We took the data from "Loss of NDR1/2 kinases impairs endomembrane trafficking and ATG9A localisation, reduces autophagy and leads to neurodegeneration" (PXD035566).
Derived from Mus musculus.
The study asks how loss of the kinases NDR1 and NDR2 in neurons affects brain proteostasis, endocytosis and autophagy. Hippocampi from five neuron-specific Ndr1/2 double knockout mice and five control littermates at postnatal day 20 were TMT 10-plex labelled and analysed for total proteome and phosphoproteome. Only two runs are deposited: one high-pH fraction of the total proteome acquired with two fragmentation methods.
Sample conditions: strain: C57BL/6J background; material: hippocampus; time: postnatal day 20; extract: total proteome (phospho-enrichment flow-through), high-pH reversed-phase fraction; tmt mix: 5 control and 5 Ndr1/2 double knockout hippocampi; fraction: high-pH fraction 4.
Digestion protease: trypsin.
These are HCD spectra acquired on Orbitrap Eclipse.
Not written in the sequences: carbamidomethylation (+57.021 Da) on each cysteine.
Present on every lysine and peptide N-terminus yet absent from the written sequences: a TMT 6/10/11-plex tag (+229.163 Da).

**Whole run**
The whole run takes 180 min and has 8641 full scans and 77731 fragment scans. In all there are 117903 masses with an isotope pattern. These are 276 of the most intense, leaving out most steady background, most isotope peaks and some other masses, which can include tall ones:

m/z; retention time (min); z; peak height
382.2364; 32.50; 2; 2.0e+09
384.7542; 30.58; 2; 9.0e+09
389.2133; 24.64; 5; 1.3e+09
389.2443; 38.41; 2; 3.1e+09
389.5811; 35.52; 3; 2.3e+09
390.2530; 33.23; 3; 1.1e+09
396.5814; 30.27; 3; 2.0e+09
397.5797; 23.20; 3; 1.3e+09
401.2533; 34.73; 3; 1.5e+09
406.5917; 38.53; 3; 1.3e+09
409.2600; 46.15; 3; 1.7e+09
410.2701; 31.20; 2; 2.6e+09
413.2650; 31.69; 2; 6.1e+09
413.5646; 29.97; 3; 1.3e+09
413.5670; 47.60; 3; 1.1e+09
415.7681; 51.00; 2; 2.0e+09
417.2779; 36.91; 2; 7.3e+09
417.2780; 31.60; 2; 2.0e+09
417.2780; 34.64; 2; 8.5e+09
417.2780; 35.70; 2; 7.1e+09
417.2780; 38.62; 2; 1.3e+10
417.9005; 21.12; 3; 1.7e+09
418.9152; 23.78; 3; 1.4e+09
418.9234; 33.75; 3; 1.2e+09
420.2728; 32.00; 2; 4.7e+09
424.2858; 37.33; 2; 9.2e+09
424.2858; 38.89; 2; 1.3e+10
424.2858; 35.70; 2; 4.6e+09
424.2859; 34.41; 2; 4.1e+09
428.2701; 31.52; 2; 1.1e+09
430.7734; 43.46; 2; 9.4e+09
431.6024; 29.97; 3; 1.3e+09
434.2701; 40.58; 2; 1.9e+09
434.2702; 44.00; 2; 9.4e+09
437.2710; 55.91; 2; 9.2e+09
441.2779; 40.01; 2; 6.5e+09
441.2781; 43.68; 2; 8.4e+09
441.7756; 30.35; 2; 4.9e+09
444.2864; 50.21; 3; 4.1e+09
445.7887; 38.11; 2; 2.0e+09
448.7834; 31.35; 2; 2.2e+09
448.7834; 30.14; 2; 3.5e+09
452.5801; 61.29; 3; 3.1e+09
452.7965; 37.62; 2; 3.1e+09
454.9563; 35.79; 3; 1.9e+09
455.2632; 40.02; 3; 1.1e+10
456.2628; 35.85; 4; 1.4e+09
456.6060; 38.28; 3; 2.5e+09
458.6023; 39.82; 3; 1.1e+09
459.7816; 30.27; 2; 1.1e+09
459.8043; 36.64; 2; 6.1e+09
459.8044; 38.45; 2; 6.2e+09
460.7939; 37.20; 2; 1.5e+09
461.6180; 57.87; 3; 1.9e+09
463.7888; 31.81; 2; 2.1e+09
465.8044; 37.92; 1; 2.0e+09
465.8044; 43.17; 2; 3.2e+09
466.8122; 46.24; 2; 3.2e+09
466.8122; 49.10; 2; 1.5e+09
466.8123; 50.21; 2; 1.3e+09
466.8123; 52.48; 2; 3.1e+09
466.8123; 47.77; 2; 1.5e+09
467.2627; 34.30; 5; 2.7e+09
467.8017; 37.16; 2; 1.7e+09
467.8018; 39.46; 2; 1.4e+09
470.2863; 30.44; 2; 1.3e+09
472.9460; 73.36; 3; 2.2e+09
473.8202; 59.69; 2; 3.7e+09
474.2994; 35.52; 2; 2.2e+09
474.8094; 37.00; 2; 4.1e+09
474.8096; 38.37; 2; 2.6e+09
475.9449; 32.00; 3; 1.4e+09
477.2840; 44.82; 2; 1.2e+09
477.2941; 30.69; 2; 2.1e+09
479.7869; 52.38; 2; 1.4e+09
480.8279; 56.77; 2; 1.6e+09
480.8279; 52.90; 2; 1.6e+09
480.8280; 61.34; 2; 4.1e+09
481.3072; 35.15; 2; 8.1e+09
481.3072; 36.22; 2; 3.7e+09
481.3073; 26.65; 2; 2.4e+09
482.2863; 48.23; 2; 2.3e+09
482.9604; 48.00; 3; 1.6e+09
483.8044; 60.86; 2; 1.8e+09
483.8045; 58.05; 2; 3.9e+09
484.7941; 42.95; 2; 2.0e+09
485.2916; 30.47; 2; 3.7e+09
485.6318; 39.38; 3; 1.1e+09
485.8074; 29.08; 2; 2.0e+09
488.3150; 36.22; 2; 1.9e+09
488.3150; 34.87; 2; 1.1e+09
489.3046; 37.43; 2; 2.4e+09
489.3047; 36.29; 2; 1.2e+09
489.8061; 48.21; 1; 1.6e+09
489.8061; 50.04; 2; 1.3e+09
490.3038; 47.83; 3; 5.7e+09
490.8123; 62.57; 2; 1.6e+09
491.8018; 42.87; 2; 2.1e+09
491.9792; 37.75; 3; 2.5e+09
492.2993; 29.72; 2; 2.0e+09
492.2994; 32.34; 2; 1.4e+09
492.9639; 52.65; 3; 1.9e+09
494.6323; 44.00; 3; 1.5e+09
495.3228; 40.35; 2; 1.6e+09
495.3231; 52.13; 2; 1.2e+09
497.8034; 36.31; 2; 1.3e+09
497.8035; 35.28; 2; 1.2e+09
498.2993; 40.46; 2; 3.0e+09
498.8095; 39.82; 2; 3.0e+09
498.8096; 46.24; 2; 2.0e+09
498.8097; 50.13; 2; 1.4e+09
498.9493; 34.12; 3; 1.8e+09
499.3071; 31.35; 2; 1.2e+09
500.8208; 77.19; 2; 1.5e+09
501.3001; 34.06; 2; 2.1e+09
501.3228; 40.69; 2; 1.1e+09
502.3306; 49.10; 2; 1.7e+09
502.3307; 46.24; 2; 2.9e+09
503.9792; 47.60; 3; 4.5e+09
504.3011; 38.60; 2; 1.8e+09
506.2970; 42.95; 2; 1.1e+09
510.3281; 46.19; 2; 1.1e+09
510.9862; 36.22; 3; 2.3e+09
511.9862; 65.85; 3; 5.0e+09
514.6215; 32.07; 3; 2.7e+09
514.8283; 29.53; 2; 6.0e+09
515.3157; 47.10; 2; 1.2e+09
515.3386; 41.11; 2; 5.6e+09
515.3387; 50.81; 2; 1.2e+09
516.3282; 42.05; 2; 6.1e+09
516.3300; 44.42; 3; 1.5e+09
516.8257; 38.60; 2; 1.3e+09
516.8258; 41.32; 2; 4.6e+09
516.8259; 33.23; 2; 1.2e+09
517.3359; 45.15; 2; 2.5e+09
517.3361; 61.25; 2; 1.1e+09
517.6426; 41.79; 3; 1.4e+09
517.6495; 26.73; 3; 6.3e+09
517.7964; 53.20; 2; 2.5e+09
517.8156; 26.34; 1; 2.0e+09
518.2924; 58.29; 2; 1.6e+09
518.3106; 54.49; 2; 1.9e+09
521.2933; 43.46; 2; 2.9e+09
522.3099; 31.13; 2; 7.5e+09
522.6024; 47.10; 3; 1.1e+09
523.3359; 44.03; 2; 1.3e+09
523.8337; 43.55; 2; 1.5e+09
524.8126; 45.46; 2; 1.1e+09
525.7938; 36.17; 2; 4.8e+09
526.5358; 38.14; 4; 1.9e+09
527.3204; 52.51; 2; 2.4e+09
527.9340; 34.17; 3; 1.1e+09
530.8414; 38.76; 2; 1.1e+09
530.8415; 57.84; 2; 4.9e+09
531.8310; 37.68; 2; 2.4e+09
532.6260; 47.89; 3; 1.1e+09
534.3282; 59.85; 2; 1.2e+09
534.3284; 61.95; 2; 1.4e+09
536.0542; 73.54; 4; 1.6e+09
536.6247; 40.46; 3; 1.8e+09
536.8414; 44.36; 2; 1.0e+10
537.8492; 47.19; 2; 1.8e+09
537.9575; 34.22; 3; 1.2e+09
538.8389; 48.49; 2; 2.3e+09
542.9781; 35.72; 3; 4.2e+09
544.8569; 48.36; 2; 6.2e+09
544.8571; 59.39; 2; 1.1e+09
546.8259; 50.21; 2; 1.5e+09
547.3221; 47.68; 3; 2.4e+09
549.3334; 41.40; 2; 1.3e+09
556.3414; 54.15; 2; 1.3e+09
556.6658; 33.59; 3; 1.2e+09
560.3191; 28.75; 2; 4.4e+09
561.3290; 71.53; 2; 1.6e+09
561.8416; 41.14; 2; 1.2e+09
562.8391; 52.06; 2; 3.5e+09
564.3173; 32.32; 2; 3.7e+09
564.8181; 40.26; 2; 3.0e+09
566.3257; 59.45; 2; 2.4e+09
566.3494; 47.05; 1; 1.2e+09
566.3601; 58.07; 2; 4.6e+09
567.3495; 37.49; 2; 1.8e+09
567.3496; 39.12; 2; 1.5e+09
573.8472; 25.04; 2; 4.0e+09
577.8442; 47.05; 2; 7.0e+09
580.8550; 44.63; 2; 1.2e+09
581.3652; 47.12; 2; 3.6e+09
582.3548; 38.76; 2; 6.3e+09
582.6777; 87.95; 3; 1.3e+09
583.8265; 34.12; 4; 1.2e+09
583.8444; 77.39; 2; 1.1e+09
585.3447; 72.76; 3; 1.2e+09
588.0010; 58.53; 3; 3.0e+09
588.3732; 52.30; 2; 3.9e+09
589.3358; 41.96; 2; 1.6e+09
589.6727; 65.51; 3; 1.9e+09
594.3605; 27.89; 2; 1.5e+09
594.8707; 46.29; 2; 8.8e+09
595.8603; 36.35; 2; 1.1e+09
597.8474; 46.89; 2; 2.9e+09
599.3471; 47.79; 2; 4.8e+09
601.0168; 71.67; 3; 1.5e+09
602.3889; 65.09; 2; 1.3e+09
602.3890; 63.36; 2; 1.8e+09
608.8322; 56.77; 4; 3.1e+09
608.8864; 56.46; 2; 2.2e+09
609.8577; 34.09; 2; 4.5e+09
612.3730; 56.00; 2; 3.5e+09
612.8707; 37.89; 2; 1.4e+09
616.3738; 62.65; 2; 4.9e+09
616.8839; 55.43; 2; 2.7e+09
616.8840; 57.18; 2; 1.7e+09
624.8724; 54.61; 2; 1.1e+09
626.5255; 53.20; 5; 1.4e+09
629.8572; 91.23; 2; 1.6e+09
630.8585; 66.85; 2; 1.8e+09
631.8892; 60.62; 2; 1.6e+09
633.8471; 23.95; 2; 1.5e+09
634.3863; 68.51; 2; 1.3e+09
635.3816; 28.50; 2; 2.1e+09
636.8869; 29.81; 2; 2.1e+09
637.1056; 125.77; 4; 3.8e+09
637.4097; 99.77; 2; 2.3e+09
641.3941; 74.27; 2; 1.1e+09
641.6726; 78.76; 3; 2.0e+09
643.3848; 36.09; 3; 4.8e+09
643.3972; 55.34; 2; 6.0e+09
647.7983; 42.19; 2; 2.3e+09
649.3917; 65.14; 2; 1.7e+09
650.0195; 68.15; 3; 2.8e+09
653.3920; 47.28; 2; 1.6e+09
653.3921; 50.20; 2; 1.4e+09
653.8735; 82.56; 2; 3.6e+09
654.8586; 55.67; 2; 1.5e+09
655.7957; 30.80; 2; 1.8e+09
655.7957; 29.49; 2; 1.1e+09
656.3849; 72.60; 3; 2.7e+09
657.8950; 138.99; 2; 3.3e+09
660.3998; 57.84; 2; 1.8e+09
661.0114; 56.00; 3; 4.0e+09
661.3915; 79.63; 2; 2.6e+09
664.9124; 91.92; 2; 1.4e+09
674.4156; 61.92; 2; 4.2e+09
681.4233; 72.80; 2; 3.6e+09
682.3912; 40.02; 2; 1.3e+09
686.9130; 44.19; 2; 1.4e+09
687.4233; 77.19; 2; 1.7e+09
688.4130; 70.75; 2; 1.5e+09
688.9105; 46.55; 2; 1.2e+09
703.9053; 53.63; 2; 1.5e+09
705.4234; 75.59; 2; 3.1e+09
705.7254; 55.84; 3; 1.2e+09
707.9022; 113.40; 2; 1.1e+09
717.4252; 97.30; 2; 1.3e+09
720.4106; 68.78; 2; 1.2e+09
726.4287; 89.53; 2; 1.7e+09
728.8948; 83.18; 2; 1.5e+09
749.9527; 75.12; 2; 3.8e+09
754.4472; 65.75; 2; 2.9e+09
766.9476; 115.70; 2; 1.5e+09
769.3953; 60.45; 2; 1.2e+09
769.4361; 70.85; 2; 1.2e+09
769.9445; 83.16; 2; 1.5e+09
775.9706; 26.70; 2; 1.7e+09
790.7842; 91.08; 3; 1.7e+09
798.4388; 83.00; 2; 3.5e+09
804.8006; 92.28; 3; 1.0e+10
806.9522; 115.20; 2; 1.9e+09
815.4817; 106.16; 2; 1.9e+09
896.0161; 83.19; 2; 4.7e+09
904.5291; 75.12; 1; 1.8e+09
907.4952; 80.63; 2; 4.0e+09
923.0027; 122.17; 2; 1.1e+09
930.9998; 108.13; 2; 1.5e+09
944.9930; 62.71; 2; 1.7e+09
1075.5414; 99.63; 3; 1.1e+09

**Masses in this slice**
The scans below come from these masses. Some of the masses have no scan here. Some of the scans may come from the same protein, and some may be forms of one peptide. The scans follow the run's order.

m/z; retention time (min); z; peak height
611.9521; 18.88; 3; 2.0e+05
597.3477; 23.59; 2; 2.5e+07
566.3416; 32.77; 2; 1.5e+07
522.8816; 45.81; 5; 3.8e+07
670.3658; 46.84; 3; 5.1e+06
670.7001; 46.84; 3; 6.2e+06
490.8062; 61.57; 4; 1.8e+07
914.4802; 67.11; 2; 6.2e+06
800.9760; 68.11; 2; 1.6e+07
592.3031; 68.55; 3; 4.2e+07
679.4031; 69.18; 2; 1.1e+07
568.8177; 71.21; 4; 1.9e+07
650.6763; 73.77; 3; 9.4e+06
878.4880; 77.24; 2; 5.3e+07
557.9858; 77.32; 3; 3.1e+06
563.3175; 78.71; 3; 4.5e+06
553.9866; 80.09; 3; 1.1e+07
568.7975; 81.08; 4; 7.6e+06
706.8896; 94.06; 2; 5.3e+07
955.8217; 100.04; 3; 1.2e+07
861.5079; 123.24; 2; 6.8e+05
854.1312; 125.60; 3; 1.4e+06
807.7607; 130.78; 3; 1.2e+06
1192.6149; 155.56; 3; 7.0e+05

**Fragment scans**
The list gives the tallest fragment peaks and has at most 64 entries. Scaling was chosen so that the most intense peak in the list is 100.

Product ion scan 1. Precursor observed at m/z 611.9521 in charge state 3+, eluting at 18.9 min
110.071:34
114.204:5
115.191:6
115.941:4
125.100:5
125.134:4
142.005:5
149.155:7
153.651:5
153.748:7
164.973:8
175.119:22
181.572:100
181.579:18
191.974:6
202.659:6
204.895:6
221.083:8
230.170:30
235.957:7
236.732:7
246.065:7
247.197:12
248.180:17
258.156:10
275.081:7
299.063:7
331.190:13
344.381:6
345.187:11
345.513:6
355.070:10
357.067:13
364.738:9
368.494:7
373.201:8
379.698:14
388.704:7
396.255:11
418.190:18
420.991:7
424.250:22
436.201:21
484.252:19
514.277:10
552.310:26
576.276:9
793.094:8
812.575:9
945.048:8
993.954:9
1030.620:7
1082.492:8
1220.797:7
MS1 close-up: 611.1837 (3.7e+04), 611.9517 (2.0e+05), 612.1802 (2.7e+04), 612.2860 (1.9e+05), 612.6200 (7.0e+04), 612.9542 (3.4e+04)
First choice: GHQHSVCNHPEM(ox)R
How sure: 0.55
Peak identities: y1 at 175.119, b2 at 424.250, b3 at 552.310, b4^2 at 345.187, b5^2 at 388.704, y2-CH4SO at 258.156, y4-CH4SO at 484.252, b5-H2O^2 at 379.698, a2 at 396.255, Imm-H at 110.071, cleaved tag at 230.170

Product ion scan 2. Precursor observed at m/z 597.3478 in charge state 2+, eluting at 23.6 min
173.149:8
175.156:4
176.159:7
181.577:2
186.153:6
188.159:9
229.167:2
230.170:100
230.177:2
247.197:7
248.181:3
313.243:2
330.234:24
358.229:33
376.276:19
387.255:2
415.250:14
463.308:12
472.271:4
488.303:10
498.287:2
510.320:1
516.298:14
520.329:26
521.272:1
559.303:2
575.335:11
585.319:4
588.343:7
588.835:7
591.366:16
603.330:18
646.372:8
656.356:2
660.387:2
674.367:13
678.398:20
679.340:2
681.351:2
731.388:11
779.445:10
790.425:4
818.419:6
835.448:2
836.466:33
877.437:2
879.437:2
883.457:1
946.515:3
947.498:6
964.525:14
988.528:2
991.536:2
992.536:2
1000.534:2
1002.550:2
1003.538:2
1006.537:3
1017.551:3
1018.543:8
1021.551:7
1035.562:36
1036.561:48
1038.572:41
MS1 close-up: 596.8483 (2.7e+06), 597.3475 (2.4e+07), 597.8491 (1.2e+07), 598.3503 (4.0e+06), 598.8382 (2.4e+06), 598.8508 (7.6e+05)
First choice: QGTSAGSK
How sure: 0.99
Peak identities: y1 at 376.276, y2 at 463.308, y3 at 520.329, y4 at 591.366, y5 at 678.398, y6 at 779.445, y7 at 836.466, b1 at 358.229, b2 at 415.250, b3 at 516.298, b4 at 603.330, b5 at 674.367, b6 at 731.388, b7 at 818.419, y5-H2O at 660.387, b3-H2O at 498.287, b4-H2O at 585.319, b5-H2O at 656.356, a1 at 330.234, a2 at 387.255, a3 at 488.303, a4 at 575.335, a5 at 646.372, a7 at 790.425, parent-H2O^2 at 588.343, parent-NH3^2 at 588.835, cleaved tag at 230.170

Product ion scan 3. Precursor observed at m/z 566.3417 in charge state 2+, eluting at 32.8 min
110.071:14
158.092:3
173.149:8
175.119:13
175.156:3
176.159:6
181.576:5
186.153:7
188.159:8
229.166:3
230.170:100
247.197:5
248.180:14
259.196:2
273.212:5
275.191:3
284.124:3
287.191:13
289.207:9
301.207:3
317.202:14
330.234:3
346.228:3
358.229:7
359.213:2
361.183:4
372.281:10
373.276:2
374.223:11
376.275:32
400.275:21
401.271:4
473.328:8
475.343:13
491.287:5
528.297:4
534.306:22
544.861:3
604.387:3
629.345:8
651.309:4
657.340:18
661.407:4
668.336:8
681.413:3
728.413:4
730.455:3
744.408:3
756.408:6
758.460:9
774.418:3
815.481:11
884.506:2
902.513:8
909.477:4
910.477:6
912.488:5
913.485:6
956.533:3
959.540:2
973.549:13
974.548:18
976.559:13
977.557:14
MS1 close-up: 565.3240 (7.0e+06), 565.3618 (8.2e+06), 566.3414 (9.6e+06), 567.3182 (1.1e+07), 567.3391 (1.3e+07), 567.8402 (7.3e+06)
First choice: SGPGEVK
How sure: 0.99
Peak identities: y1 at 376.275, y2 at 475.343, y3 at 604.387, y4 at 661.407, y5 at 758.460, y6 at 815.481, b1 at 317.202, b2 at 374.223, b4 at 528.297, b5 at 657.340, b6 at 756.408, a1 at 289.207, a2 at 346.228, a5 at 629.345, a6 at 728.413, int. PGE at 284.124, cleaved tag at 230.170

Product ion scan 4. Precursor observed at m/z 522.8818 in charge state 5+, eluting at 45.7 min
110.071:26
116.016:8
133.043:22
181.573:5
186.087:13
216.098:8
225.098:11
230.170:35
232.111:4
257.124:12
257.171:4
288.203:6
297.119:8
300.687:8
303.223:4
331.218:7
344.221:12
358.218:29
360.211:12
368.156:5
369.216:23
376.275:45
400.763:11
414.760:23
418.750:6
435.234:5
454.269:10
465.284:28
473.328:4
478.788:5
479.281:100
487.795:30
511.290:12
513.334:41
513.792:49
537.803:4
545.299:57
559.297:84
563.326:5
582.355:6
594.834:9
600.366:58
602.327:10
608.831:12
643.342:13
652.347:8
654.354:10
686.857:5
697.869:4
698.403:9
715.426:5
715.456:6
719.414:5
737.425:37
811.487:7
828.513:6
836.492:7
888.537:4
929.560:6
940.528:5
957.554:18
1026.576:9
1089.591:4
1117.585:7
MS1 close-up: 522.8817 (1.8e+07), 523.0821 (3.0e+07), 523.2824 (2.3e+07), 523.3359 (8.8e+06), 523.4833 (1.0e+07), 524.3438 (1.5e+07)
First choice: RVTELECVSSQANAVHSHK
How sure: 0.99
Peak identities: y1 at 376.275, y2 at 513.334, y2^2 at 257.171, y3 at 600.366, y3^2 at 300.687, y4 at 737.425, y4^2 at 369.216, y5 at 836.492, y5^2 at 418.750, y6^2 at 454.269, y7^2 at 511.290, y10^2 at 654.354, y11^2 at 697.869, b4 at 715.426, b4^2 at 358.218, b5 at 828.513, b5^2 at 414.760, b6 at 957.554, b6^2 at 479.281, b7 at 1117.585, b7^2 at 559.297, b8^2 at 608.831, b9^2 at 652.347, y3-H2O at 582.355, y4-H2O at 719.414, y4-H2O^2 at 360.211, y8-H2O^2 at 537.803, y9-NH3^2 at 602.327, b4-NH3 at 698.403, b5-NH3 at 811.487, b6-NH3 at 940.528, b9-H2O^2 at 643.342, b10-H2O^2 at 686.857, a6 at 929.560, a7 at 1089.591, int. AN at 186.087, int. SQ at 216.098, int. HS at 225.098, int. ANA at 257.124, Imm-H at 110.071, Imm-C(cam) at 133.043, cleaved tag at 230.170

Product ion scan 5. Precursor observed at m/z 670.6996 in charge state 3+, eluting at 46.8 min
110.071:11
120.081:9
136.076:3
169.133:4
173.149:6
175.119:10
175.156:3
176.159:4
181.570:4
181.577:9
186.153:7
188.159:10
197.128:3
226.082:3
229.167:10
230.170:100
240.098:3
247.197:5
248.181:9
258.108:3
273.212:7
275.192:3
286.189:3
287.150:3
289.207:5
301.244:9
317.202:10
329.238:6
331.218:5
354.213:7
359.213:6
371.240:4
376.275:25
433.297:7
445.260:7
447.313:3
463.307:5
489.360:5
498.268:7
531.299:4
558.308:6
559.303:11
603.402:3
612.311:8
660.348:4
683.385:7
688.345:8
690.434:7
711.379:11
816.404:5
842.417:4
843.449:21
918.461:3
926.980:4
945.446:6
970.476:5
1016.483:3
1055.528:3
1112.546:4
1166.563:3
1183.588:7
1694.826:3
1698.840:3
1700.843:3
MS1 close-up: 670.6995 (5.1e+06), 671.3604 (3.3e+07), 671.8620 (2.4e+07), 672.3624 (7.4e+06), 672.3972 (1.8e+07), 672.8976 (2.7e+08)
First choice: SQNEQEAFRSNLK as its M+1 isotope
How sure: 0.99
Peak identities: y1 at 376.275, y2 at 489.360, y3 at 603.402, y4 at 690.434, b1 at 317.202, b2 at 445.260, b3 at 559.303, b4 at 688.345, b5 at 816.404, b6 at 945.446, b7 at 1016.483, a1 at 289.207, a4 at 660.348, Imm-F at 120.081, cleaved tag at 230.170

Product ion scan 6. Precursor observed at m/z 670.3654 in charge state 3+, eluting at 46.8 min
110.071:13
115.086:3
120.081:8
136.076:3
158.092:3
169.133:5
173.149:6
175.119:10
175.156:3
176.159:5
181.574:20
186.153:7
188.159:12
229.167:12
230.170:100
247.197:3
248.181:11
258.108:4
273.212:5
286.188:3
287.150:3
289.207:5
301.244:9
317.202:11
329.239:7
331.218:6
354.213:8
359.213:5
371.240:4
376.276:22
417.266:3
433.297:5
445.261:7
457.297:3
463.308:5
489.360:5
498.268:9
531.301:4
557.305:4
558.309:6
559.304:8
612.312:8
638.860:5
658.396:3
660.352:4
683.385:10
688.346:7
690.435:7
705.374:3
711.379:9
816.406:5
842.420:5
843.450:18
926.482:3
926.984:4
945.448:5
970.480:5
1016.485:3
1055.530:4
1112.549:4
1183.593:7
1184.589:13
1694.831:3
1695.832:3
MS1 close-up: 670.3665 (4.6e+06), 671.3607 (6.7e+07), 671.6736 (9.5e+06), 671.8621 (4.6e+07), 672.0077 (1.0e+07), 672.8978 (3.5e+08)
First choice: SQNEQEAFRSNLK
How sure: 0.99
Peak identities: y1 at 376.276, y2 at 489.360, y4 at 690.435, b1 at 317.202, b2 at 445.261, b3 at 559.304, b4 at 688.346, b5 at 816.406, b6 at 945.448, b7 at 1016.485, a1 at 289.207, a2 at 417.266, a4 at 660.352, Imm-F at 120.081, cleaved tag at 230.170

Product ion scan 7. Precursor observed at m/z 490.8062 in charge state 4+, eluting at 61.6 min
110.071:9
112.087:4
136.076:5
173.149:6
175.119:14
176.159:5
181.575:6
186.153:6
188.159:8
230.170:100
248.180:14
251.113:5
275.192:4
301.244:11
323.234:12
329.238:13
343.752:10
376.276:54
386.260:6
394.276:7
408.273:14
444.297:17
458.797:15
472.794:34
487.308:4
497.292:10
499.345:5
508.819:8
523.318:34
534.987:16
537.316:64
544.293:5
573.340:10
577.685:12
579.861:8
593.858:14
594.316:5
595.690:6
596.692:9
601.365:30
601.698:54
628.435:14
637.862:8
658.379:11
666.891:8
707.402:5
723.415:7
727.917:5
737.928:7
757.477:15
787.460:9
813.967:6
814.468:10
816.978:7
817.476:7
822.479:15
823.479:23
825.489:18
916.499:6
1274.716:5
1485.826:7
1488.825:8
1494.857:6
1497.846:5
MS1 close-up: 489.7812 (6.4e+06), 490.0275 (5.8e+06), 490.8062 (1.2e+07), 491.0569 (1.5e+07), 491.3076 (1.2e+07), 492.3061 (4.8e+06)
First choice: VKEEEIERLK
How sure: 0.99
Peak identities: y1 at 376.276, y3^2 at 323.234, y5^2 at 444.297, y6^2 at 508.819, y7^2 at 573.340, y8 at 1274.716, y8^2 at 637.862, b1 at 329.238, b2^2 at 343.752, b3^2 at 408.273, b4^2 at 472.794, b5^2 at 537.316, b6^2 at 593.858, b7^2 at 658.379, y3-NH3 at 628.435, y4-NH3 at 757.477, b8-NH3^2 at 727.917, a1 at 301.244, Imm-R-NH3 at 112.087, cleaved tag at 230.170

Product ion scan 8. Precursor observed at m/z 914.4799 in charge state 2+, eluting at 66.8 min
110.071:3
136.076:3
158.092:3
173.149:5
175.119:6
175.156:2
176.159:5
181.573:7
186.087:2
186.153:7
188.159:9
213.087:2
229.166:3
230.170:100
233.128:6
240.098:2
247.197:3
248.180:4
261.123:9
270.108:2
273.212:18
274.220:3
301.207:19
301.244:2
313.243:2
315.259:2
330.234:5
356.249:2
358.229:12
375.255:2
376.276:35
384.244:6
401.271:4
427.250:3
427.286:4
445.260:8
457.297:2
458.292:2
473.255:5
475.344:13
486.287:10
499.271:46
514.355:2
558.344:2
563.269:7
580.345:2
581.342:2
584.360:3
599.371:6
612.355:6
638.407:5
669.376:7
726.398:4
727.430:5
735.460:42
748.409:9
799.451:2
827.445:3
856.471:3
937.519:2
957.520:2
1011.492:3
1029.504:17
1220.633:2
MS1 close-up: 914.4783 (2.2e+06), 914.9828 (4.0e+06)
First choice: AM(ox)DIGGTSDPYVK
How sure: 0.99
Peak identities: y1 at 376.276, y2 at 475.344, y3 at 638.407, y4 at 735.460, y6 at 937.519, b1 at 301.207, b3 at 563.269, b2-CH4SO at 384.244, b3-CH4SO at 499.271, b4-CH4SO at 612.355, b5-CH4SO at 669.376, b6-CH4SO at 726.398, b7-CH4SO at 827.445, b9-CH4SO at 1029.504, a1 at 273.212, Imm-Y at 136.076, cleaved tag at 230.170

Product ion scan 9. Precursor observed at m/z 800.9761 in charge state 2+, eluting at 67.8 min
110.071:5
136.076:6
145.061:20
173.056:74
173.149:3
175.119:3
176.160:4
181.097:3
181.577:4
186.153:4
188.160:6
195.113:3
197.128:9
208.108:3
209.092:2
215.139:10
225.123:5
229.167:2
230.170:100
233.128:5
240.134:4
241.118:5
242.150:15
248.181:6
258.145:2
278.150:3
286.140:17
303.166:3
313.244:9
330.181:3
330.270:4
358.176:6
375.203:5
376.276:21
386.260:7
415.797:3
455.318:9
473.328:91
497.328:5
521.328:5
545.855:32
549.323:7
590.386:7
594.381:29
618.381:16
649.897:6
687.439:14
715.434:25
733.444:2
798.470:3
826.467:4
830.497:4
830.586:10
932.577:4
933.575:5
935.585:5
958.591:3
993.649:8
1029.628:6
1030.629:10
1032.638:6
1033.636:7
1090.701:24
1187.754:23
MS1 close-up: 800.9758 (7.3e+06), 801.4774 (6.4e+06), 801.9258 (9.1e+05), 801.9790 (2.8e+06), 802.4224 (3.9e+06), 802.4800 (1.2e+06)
First choice: unidentified

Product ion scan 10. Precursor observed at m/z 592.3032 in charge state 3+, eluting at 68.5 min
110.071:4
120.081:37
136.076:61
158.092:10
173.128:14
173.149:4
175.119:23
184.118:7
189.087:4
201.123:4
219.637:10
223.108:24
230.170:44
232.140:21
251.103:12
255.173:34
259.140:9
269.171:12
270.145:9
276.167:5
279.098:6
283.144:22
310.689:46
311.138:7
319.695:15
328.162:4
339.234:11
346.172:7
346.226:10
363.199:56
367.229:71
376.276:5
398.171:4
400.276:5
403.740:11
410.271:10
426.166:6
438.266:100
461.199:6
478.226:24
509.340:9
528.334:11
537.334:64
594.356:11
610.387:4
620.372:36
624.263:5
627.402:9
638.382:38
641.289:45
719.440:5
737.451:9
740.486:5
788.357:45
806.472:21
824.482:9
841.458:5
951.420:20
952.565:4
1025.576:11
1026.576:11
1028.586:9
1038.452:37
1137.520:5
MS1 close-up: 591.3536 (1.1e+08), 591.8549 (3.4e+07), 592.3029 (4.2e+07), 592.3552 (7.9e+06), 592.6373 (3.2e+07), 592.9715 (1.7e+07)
First choice: HAVTVSYFYDSTR
How sure: 0.99
Peak identities: y1 at 175.119, y2 at 276.167, y3 at 363.199, y4 at 478.226, y5 at 641.289, y6 at 788.357, y7 at 951.420, y8 at 1038.452, y9 at 1137.520, b1 at 367.229, b1^2 at 184.118, b2 at 438.266, b2^2 at 219.637, b3 at 537.334, b3^2 at 269.171, b4 at 638.382, b4^2 at 319.695, b5 at 737.451, b6 at 824.482, y1-NH3 at 158.092, y2-NH3 at 259.140, y3-NH3 at 346.172, y4-NH3 at 461.199, y5-NH3 at 624.263, b4-H2O at 620.372, b4-H2O^2 at 310.689, b5-H2O at 719.440, b6-H2O at 806.472, b6-H2O^2 at 403.740, a1 at 339.234, a2 at 410.271, a3 at 509.340, a4 at 610.387, int. VT-CO at 173.128, int. ST at 189.087, int. VT at 201.123, int. SY-CO at 223.108, int. SY at 251.103, int. YD at 279.098, int. YF-CO at 283.144, int. YF at 311.138, int. SYF at 398.171, int. FYD at 426.166, Imm-H at 110.071, Imm-F at 120.081, Imm-Y at 136.076, cleaved tag at 230.170
Probably co-isolated: GIQVLPDGR, 2+, precursor 592.35. Ions: y2 at 232.140, b2 at 400.276, b3 at 528.334, b4 at 627.402, b5 at 740.486, b7 at 952.565

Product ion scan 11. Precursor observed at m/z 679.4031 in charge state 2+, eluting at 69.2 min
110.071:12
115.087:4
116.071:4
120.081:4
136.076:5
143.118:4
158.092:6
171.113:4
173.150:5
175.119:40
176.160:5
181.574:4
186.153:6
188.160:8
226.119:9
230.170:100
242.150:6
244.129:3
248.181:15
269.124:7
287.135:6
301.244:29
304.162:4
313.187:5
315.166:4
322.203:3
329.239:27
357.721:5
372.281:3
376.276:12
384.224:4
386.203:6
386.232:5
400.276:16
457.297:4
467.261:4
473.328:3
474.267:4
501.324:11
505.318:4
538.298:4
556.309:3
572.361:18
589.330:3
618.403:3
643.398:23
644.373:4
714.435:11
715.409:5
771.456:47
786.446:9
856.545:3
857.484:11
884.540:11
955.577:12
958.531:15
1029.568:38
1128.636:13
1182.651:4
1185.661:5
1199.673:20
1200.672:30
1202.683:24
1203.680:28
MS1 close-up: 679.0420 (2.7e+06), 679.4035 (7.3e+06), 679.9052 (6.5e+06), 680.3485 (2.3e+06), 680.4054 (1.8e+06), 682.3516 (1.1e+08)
First choice: VATAAAGLAVER
How sure: 0.99
Peak identities: y1 at 175.119, y2 at 304.162, y4 at 474.267, y6 at 644.373, y7 at 715.409, y8 at 786.446, y9 at 857.484, y10 at 958.531, y11 at 1029.568, b1 at 329.239, b2 at 400.276, b3 at 501.324, b4 at 572.361, b5 at 643.398, b6 at 714.435, b7 at 771.456, b8 at 884.540, b9 at 955.577, y1-NH3 at 158.092, y2-NH3 at 287.135, y3-NH3 at 386.203, a1 at 301.244, a2 at 372.281, a3 at 473.328, a8 at 856.545, int. GL-CO at 143.118, int. GL at 171.113, int. ATA-H2O at 226.119, int. AGL at 242.150, int. ATA at 244.129, int. AAGL at 313.187, int. ATAA at 315.166, cleaved tag at 230.170

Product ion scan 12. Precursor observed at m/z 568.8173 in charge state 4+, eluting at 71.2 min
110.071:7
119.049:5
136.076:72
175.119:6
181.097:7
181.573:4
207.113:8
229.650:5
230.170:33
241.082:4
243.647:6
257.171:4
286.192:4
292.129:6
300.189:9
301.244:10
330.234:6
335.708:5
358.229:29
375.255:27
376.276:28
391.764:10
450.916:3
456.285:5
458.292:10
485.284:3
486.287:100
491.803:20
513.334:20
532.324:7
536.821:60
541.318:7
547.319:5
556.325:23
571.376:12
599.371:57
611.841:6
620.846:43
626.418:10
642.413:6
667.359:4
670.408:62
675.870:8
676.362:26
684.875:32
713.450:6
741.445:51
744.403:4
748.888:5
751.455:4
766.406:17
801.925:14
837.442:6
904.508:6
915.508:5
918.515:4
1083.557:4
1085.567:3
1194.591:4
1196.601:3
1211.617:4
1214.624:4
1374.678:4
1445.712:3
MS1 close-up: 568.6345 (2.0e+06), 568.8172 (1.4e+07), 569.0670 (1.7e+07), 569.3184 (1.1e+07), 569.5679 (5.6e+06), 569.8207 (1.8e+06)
First choice: QQLAAYQEEAERLHK
How sure: 0.99
Peak identities: y1 at 376.276, y2 at 513.334, y2^2 at 257.171, y3 at 626.418, y4^2 at 391.764, y5^2 at 456.285, y6^2 at 491.803, y7^2 at 556.325, y8^2 at 620.846, y9^2 at 684.875, y10^2 at 766.406, y11^2 at 801.925, y12^2 at 837.442, b1 at 358.229, b2 at 486.287, b3 at 599.371, b4 at 670.408, b5 at 741.445, b6 at 904.508, y7-H2O^2 at 547.319, y8-H2O^2 at 611.841, y9-H2O^2 at 675.870, y9-NH3^2 at 676.362, a1 at 330.234, a2 at 458.292, a3 at 571.376, a4 at 642.413, a5 at 713.450, int. YQ at 292.129, Imm-H at 110.071, Imm-Y at 136.076, cleaved tag at 230.170

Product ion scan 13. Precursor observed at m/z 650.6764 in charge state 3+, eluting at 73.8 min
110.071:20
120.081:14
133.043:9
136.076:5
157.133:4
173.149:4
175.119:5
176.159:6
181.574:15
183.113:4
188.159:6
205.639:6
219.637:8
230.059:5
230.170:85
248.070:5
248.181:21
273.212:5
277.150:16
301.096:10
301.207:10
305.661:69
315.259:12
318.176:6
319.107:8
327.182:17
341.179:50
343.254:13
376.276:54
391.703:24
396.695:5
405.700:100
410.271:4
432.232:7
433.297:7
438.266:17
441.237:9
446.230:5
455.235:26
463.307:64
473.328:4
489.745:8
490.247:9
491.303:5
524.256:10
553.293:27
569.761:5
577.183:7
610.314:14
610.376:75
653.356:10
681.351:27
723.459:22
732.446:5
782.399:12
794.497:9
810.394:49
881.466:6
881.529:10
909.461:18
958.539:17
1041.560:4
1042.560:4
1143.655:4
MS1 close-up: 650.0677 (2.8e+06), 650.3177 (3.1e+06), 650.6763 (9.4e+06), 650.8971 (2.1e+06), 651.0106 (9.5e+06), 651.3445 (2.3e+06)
First choice: AHDGAEVCSAIFSK
How sure: 0.99
Peak identities: y1 at 376.276, y2 at 463.307, y3 at 610.376, y4 at 723.459, y5 at 794.497, y6 at 881.529, y7 at 1041.560, b1 at 301.207, b2 at 438.266, b2^2 at 219.637, b3 at 553.293, b3^2 at 277.150, b4 at 610.314, b4^2 at 305.661, b5 at 681.351, b5^2 at 341.179, b6 at 810.394, b6^2 at 405.700, b7 at 909.461, b7^2 at 455.235, b6-H2O^2 at 396.695, b7-H2O^2 at 446.230, b9-H2O^2 at 569.761, a1 at 273.212, a2 at 410.271, a5 at 653.356, a6 at 782.399, a7 at 881.466, int. CS-H2O at 230.059, int. CS at 248.070, int. CSA-H2O at 301.096, int. CSA at 319.107, Imm-H at 110.071, Imm-F at 120.081, Imm-C(cam) at 133.043, cleaved tag at 230.170, y7 iso1 at 1042.560

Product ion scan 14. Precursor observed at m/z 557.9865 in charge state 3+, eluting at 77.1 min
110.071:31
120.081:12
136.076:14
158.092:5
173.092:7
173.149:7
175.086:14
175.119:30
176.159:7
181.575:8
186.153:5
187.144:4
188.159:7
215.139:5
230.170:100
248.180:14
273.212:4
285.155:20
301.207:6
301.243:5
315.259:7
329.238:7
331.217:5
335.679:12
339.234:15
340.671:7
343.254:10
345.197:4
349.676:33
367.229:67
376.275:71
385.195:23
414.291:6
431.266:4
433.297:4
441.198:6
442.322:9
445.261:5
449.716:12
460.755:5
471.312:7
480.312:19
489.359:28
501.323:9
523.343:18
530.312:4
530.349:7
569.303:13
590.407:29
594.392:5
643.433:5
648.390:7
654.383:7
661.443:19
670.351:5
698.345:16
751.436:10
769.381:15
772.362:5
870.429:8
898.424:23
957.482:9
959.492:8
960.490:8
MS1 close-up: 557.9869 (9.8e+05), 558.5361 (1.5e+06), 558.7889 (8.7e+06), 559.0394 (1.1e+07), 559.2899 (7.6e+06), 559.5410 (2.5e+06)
First choice: HW(ox)EAELATLK
How sure: 0.90
Peak identities: y1 at 376.275, y2 at 489.359, y3 at 590.407, y4 at 661.443, b1 at 367.229, b2 at 569.303, b2^2 at 285.155, b3 at 698.345, b3^2 at 349.676, b4 at 769.381, b4^2 at 385.195, b5 at 898.424, b5^2 at 449.716, y4-H2O at 643.433, b3-H2O^2 at 340.671, a1 at 339.234, a3 at 670.351, a5 at 870.429, int. AT at 173.092, int. TL-CO at 187.144, int. TL at 215.139, Imm-H at 110.071, cleaved tag at 230.170

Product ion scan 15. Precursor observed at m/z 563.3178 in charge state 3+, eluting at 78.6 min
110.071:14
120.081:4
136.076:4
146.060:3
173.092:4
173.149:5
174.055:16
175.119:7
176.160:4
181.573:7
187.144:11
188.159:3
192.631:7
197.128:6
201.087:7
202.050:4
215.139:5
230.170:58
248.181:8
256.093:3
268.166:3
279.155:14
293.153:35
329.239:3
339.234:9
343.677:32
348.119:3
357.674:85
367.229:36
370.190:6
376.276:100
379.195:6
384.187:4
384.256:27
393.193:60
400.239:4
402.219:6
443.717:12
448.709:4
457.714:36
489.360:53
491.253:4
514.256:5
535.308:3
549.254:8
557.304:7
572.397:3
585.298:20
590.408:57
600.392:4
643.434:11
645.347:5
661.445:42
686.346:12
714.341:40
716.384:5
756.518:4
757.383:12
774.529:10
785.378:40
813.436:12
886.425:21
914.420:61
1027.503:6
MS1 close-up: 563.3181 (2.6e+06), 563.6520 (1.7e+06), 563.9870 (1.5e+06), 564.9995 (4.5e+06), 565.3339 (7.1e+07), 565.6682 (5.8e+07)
Against scan 14, this peptide measures about 15.99 Da heavier. The peaks in common include that scan's b1, y1, y2, y3 and y4. Shifted by that mass, divided by the ion's charge: that scan's b2 to 585.298, b2^2 to 293.153, b3 to 714.341, b3^2 to 357.674, b4 to 785.378.
First choice: HW(diox)EAELATLK
How sure: 0.90
Peak identities: y1 at 376.276, y2 at 489.360, y3 at 590.408, y4 at 661.445, y5 at 774.529, b1 at 367.229, b2 at 585.298, b2^2 at 293.153, b3 at 714.341, b3^2 at 357.674, b4 at 785.378, b4^2 at 393.193, b5 at 914.420, b5^2 at 457.714, b6 at 1027.503, b6^2 at 514.256, y3-H2O at 572.397, y4-H2O at 643.434, y5-H2O at 756.518, b4-H2O^2 at 384.187, b5-H2O^2 at 448.709, a1 at 339.234, a2 at 557.304, a3 at 686.346, a4 at 757.383, a5 at 886.425, int. AT at 173.092, int. TL-CO at 187.144, int. TL-H2O at 197.128, int. EA at 201.087, int. TL at 215.139, int. W(diox)E at 348.119, Imm-H at 110.071, cleaved tag at 230.170

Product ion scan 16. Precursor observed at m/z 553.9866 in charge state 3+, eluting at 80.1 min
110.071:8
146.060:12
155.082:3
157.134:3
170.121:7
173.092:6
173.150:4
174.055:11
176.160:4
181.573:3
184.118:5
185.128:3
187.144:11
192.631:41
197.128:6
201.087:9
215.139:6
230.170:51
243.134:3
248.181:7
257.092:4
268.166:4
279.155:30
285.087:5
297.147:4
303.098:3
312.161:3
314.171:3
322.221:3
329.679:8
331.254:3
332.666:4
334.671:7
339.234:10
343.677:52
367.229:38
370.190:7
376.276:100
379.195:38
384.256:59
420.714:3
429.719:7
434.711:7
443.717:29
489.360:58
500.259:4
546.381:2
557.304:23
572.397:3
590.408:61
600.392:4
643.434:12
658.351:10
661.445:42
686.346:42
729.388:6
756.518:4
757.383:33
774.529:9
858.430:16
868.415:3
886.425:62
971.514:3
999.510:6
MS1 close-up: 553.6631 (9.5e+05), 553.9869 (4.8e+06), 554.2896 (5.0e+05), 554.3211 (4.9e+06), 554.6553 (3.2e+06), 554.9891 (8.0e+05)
Relative to scan 14, this peptide measures about 12.00 Da lighter. The peaks in common include scan 14's b1, y1, y2, y3 and y4. Shifted by that mass, divided by the ion's charge: that scan's b2 to 557.304, b2^2 to 279.155, b3 to 686.346, b3^2 to 343.677, b4 to 757.383.
First choice: HW(kyn)EAELATLK
How sure: 0.90
Peak identities: y1 at 376.276, y2 at 489.360, y3 at 590.408, y4 at 661.445, y5 at 774.529, b1 at 367.229, b1^2 at 184.118, b2 at 557.304, b2^2 at 279.155, b3 at 686.346, b3^2 at 343.677, b4 at 757.383, b4^2 at 379.195, b5 at 886.425, b5^2 at 443.717, b6 at 999.510, b6^2 at 500.259, y3-H2O at 572.397, y4-H2O at 643.434, y4-H2O^2 at 322.221, y5-H2O at 756.518, b3-H2O^2 at 334.671, b4-H2O^2 at 370.190, b5-H2O at 868.415, b5-H2O^2 at 434.711, a1 at 339.234, a3 at 658.351, a4 at 729.388, a5 at 858.430, a6 at 971.514, int. AT-H2O at 155.082, int. LA-CO at 157.134, int. AT at 173.092, int. LA at 185.128, int. TL-CO at 187.144, int. TL-H2O at 197.128, int. EA at 201.087, int. TL at 215.139, int. EL at 243.134, int. AEL at 314.171, Imm-H at 110.071, cleaved tag at 230.170

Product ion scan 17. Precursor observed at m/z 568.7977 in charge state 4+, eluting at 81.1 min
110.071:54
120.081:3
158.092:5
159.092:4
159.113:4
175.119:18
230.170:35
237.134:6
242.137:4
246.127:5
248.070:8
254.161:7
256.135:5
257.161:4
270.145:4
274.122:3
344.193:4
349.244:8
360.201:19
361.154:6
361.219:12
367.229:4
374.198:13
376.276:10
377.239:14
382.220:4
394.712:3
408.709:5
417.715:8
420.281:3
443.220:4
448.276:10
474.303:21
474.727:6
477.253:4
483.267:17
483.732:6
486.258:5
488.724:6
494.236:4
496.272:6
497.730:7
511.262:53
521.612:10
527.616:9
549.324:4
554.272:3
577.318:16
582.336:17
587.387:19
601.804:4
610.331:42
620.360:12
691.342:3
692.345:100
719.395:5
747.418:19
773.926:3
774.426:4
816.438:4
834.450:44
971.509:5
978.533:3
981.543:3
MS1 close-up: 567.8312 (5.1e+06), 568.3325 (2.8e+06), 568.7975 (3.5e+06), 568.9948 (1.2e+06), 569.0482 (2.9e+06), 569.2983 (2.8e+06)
First choice: FAEDPRQEVHSCLLSVR
How sure: 0.99
Peak identities: y1 at 175.119, y3 at 361.219, y4 at 474.303, y5 at 587.387, y6 at 747.418, y7 at 834.450, y8 at 971.509, y8^2 at 486.258, y13^3 at 527.616, b1 at 377.239, b2 at 448.276, b3 at 577.318, b4 at 692.345, b8^2 at 601.804, y1-NH3 at 158.092, y2-NH3 at 257.161, y3-NH3 at 344.193, y7-H2O at 816.438, y8-H2O^2 at 477.253, a1 at 349.244, a2 at 420.281, a3 at 549.324, int. VH at 237.134, int. CL-CO at 246.127, int. SC at 248.070, int. PR at 254.161, int. CL at 274.122, int. SCL at 361.154, int. PRQ at 382.220, int. QEVH at 494.236, int. PRQE at 511.262, int. PRQEV at 610.331, Imm-H at 110.071, Imm-F at 120.081, cleaved tag at 230.170

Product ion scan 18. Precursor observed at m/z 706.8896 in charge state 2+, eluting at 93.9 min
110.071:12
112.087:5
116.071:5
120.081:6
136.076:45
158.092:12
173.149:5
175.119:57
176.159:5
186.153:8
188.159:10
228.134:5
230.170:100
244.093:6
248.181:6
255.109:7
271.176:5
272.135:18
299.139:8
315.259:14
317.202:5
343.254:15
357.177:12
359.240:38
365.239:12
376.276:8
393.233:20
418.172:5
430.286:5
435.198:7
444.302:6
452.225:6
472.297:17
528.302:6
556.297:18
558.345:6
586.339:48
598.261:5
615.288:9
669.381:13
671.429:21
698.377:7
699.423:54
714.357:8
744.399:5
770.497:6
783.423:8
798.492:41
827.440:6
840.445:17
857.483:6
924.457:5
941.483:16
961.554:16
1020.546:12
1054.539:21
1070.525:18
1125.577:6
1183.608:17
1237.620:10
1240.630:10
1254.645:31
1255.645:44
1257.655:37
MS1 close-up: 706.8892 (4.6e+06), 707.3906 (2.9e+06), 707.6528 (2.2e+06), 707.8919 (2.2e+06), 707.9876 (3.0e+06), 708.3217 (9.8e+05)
First choice: YYLNGVDALR
How sure: 0.98
Peak identities: y1 at 175.119, y3 at 359.240, y7 at 744.399, y8 at 857.483, y9 at 1020.546, b1 at 393.233, b2 at 556.297, b3 at 669.381, b4 at 783.423, b5 at 840.445, b7 at 1054.539, b8 at 1125.577, y1-NH3 at 158.092, y2-NH3 at 271.176, a1 at 365.239, a2 at 528.302, parent-NH3^2 at 698.377, Imm-R-NH3 at 112.087, Imm-Y at 136.076, cleaved tag at 230.170
Probably co-isolated: LENLVYYNR, 2+, precursor 706.89. Ions: y3 at 452.225, b2 at 472.297, b3 at 586.339, y4 at 615.288, b4 at 699.423, y5 at 714.357, b5 at 798.492, y6 at 827.440, y7 at 941.483, b6 at 961.554, y8 at 1070.525

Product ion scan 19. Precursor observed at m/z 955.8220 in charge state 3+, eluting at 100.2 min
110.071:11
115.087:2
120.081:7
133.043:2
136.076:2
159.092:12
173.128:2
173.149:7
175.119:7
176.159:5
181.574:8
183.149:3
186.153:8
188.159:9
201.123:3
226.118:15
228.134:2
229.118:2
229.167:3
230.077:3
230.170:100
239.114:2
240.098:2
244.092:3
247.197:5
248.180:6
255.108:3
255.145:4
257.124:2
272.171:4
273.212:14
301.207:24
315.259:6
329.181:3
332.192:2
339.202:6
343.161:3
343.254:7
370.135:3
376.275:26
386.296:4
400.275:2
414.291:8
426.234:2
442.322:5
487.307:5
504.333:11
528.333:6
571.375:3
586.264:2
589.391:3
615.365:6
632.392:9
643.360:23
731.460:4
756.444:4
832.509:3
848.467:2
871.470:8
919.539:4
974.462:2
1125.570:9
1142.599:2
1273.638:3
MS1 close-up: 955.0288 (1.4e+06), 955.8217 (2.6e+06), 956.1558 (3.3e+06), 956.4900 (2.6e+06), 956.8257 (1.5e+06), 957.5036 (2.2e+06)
First choice: AINDLDRDFWNNNESTVQQK
How sure: 0.99
Peak identities: y1 at 376.275, y2 at 504.333, y3 at 632.392, y4 at 731.460, y5 at 832.509, y6 at 919.539, b1 at 301.207, b2 at 414.291, b3 at 528.333, b4 at 643.360, b5 at 756.444, b6 at 871.470, b8 at 1142.599, y2-NH3 at 487.307, y3-NH3 at 615.365, b8-NH3 at 1125.570, a1 at 273.212, a2 at 386.296, int. TV-CO at 173.128, int. TV at 201.123, int. IN at 228.134, int. DL at 229.118, int. ND at 230.077, int. NE at 244.092, int. QQ at 257.124, int. TVQ at 329.181, int. IND at 343.161, Imm-F at 120.081, Imm-W at 159.092, cleaved tag at 230.170

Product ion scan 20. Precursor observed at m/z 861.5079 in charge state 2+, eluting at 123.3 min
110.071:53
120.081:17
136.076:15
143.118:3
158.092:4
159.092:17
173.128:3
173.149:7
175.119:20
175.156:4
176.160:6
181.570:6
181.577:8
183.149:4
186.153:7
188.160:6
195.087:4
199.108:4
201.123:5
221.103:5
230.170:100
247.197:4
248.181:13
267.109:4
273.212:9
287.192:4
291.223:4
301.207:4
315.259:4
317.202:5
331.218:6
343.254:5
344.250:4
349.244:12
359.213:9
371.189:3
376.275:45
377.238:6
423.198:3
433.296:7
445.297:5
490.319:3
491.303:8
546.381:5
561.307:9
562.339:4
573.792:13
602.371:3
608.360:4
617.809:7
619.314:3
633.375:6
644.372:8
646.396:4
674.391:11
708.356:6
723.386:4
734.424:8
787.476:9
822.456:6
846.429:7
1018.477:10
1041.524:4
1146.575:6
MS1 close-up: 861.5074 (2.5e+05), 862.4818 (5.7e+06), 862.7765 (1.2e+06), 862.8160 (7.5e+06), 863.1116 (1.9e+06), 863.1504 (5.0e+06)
First choice: ETTIIITVMDK
How sure: 0.98
Peak identities: y1 at 376.275, y2 at 491.303, y5 at 822.456, b1 at 359.213, b3 at 561.307, b4 at 674.391, b5 at 787.476, a1 at 331.218, a4 at 646.396, cleaved tag at 230.170

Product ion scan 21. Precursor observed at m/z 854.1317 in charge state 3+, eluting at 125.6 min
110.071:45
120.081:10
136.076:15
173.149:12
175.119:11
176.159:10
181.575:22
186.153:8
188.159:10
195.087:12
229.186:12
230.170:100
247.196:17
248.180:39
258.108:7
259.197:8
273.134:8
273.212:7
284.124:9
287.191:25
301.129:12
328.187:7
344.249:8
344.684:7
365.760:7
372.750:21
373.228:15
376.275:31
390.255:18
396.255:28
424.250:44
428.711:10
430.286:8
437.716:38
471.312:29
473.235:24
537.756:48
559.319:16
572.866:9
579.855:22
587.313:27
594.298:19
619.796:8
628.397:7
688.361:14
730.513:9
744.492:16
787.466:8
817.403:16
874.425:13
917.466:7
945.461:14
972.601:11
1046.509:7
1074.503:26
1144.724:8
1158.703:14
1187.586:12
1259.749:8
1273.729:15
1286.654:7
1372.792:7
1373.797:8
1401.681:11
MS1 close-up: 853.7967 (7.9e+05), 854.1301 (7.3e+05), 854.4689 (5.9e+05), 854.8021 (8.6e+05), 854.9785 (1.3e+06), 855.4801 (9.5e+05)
First choice: unidentified

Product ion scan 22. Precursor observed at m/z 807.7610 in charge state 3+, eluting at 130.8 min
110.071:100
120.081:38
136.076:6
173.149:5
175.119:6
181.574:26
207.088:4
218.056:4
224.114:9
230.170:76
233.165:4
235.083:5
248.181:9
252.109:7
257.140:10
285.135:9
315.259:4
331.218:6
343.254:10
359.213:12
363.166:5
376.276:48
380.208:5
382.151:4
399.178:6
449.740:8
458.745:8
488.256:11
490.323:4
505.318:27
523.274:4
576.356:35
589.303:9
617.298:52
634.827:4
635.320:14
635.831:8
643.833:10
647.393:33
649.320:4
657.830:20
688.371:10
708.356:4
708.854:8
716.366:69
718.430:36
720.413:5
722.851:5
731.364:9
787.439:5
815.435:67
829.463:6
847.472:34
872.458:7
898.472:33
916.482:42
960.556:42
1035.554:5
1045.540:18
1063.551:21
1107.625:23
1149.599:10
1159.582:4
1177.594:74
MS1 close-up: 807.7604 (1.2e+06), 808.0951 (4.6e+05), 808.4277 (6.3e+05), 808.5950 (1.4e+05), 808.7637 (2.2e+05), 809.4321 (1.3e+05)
First choice: EEEVVTFNHFLEAAAEK
How sure: 0.99
Peak identities: y1 at 376.276, y2 at 505.318, y3 at 576.356, y4 at 647.393, y5 at 718.430, y6 at 847.472, y7 at 960.556, y8 at 1107.625, b1 at 359.213, b2 at 488.256, b3 at 617.298, b4 at 716.366, b5 at 815.435, b6 at 916.482, b7 at 1063.551, b8 at 1177.594, b9^2 at 657.830, b10^2 at 731.364, y6-H2O at 829.463, b6-H2O at 898.472, b7-H2O at 1045.540, b8-H2O at 1159.582, b9-NH3^2 at 649.320, b10-NH3^2 at 722.851, a1 at 331.218, a3 at 589.303, a4 at 688.371, a5 at 787.439, a7 at 1035.554, a8 at 1149.599, int. NH-CO at 224.114, int. NH at 252.109, int. HF-CO at 257.140, int. HF at 285.135, int. TFN at 363.166, int. FNH at 399.178, Imm-H at 110.071, Imm-F at 120.081, cleaved tag at 230.170

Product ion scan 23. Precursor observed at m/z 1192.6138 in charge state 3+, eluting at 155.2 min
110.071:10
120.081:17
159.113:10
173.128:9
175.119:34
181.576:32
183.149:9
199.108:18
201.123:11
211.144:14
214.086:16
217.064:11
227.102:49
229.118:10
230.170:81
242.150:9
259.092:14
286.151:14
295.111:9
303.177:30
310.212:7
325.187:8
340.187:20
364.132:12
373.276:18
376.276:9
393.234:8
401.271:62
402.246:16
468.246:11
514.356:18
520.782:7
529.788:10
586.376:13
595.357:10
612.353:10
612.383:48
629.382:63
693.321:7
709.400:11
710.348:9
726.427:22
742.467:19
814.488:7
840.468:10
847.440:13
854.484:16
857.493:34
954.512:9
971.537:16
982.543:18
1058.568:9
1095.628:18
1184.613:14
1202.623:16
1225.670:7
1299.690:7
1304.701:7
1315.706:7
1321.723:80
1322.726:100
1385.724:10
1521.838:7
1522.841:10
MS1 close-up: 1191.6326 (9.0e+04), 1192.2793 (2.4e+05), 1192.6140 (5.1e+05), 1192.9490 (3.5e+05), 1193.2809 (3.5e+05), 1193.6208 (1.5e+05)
First choice: unidentified

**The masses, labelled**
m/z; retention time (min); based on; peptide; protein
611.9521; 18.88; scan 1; GHQHSVCNHPEM(ox)R (uncertain); Znf365, if the peptide is right
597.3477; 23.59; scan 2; QGTSAGSK; Syt7
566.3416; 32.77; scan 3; SGPGEVK; Syt7
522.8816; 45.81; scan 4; RVTELECVSSQANAVHSHK; Homer1
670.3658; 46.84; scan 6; SQNEQEAFRSNLK; Homer1
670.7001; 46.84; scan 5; SQNEQEAFRSNLK as its M+1 isotope; Homer1
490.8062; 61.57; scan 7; VKEEEIERLK; Homer1
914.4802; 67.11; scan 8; AM(ox)DIGGTSDPYVK; Syt7
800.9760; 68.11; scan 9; no label; -
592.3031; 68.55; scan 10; HAVTVSYFYDSTR; Homer1
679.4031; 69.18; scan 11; VATAAAGLAVER; Syt7
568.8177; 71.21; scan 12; QQLAAYQEEAERLHK; Homer1
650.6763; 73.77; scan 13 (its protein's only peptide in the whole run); AHDGAEVCSAIFSK; Cstf1 (rests on one peptide)
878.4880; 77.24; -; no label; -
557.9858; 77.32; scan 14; HW(ox)EAELATLK; Homer1
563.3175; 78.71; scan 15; HW(diox)EAELATLK; Homer1
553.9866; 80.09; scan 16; HW(kyn)EAELATLK; Homer1
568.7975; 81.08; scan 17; FAEDPRQEVHSCLLSVR; Cmip
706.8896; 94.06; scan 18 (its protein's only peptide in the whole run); YYLNGVDALR; Naa30 (rests on one peptide)
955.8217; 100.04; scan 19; AINDLDRDFWNNNESTVQQK; Syt7
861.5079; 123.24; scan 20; ETTIIITVMDK; Syt7
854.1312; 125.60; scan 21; no label; -
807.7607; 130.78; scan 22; EEEVVTFNHFLEAAAEK; Znf365
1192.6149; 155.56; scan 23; no label; -

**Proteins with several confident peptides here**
- Scans 2, 3, 8, 11, 19 and 20: 6 peptides of Synaptotagmin-7 (Syt7, A0A498WGM0). These scans cover residues 70-89, 125-136, 275-282, 579-591, 632-642 and 660-666 of its 687 residues.
- Scans 4, 5, 6, 7, 10, 12, 14, 15 and 16: 6 peptides of Homer protein homolog 1 (Homer1, Q9Z2Y3). These scans cover residues 30-42, 194-203, 225-258, 274-283 and 327-339 of its 366 residues.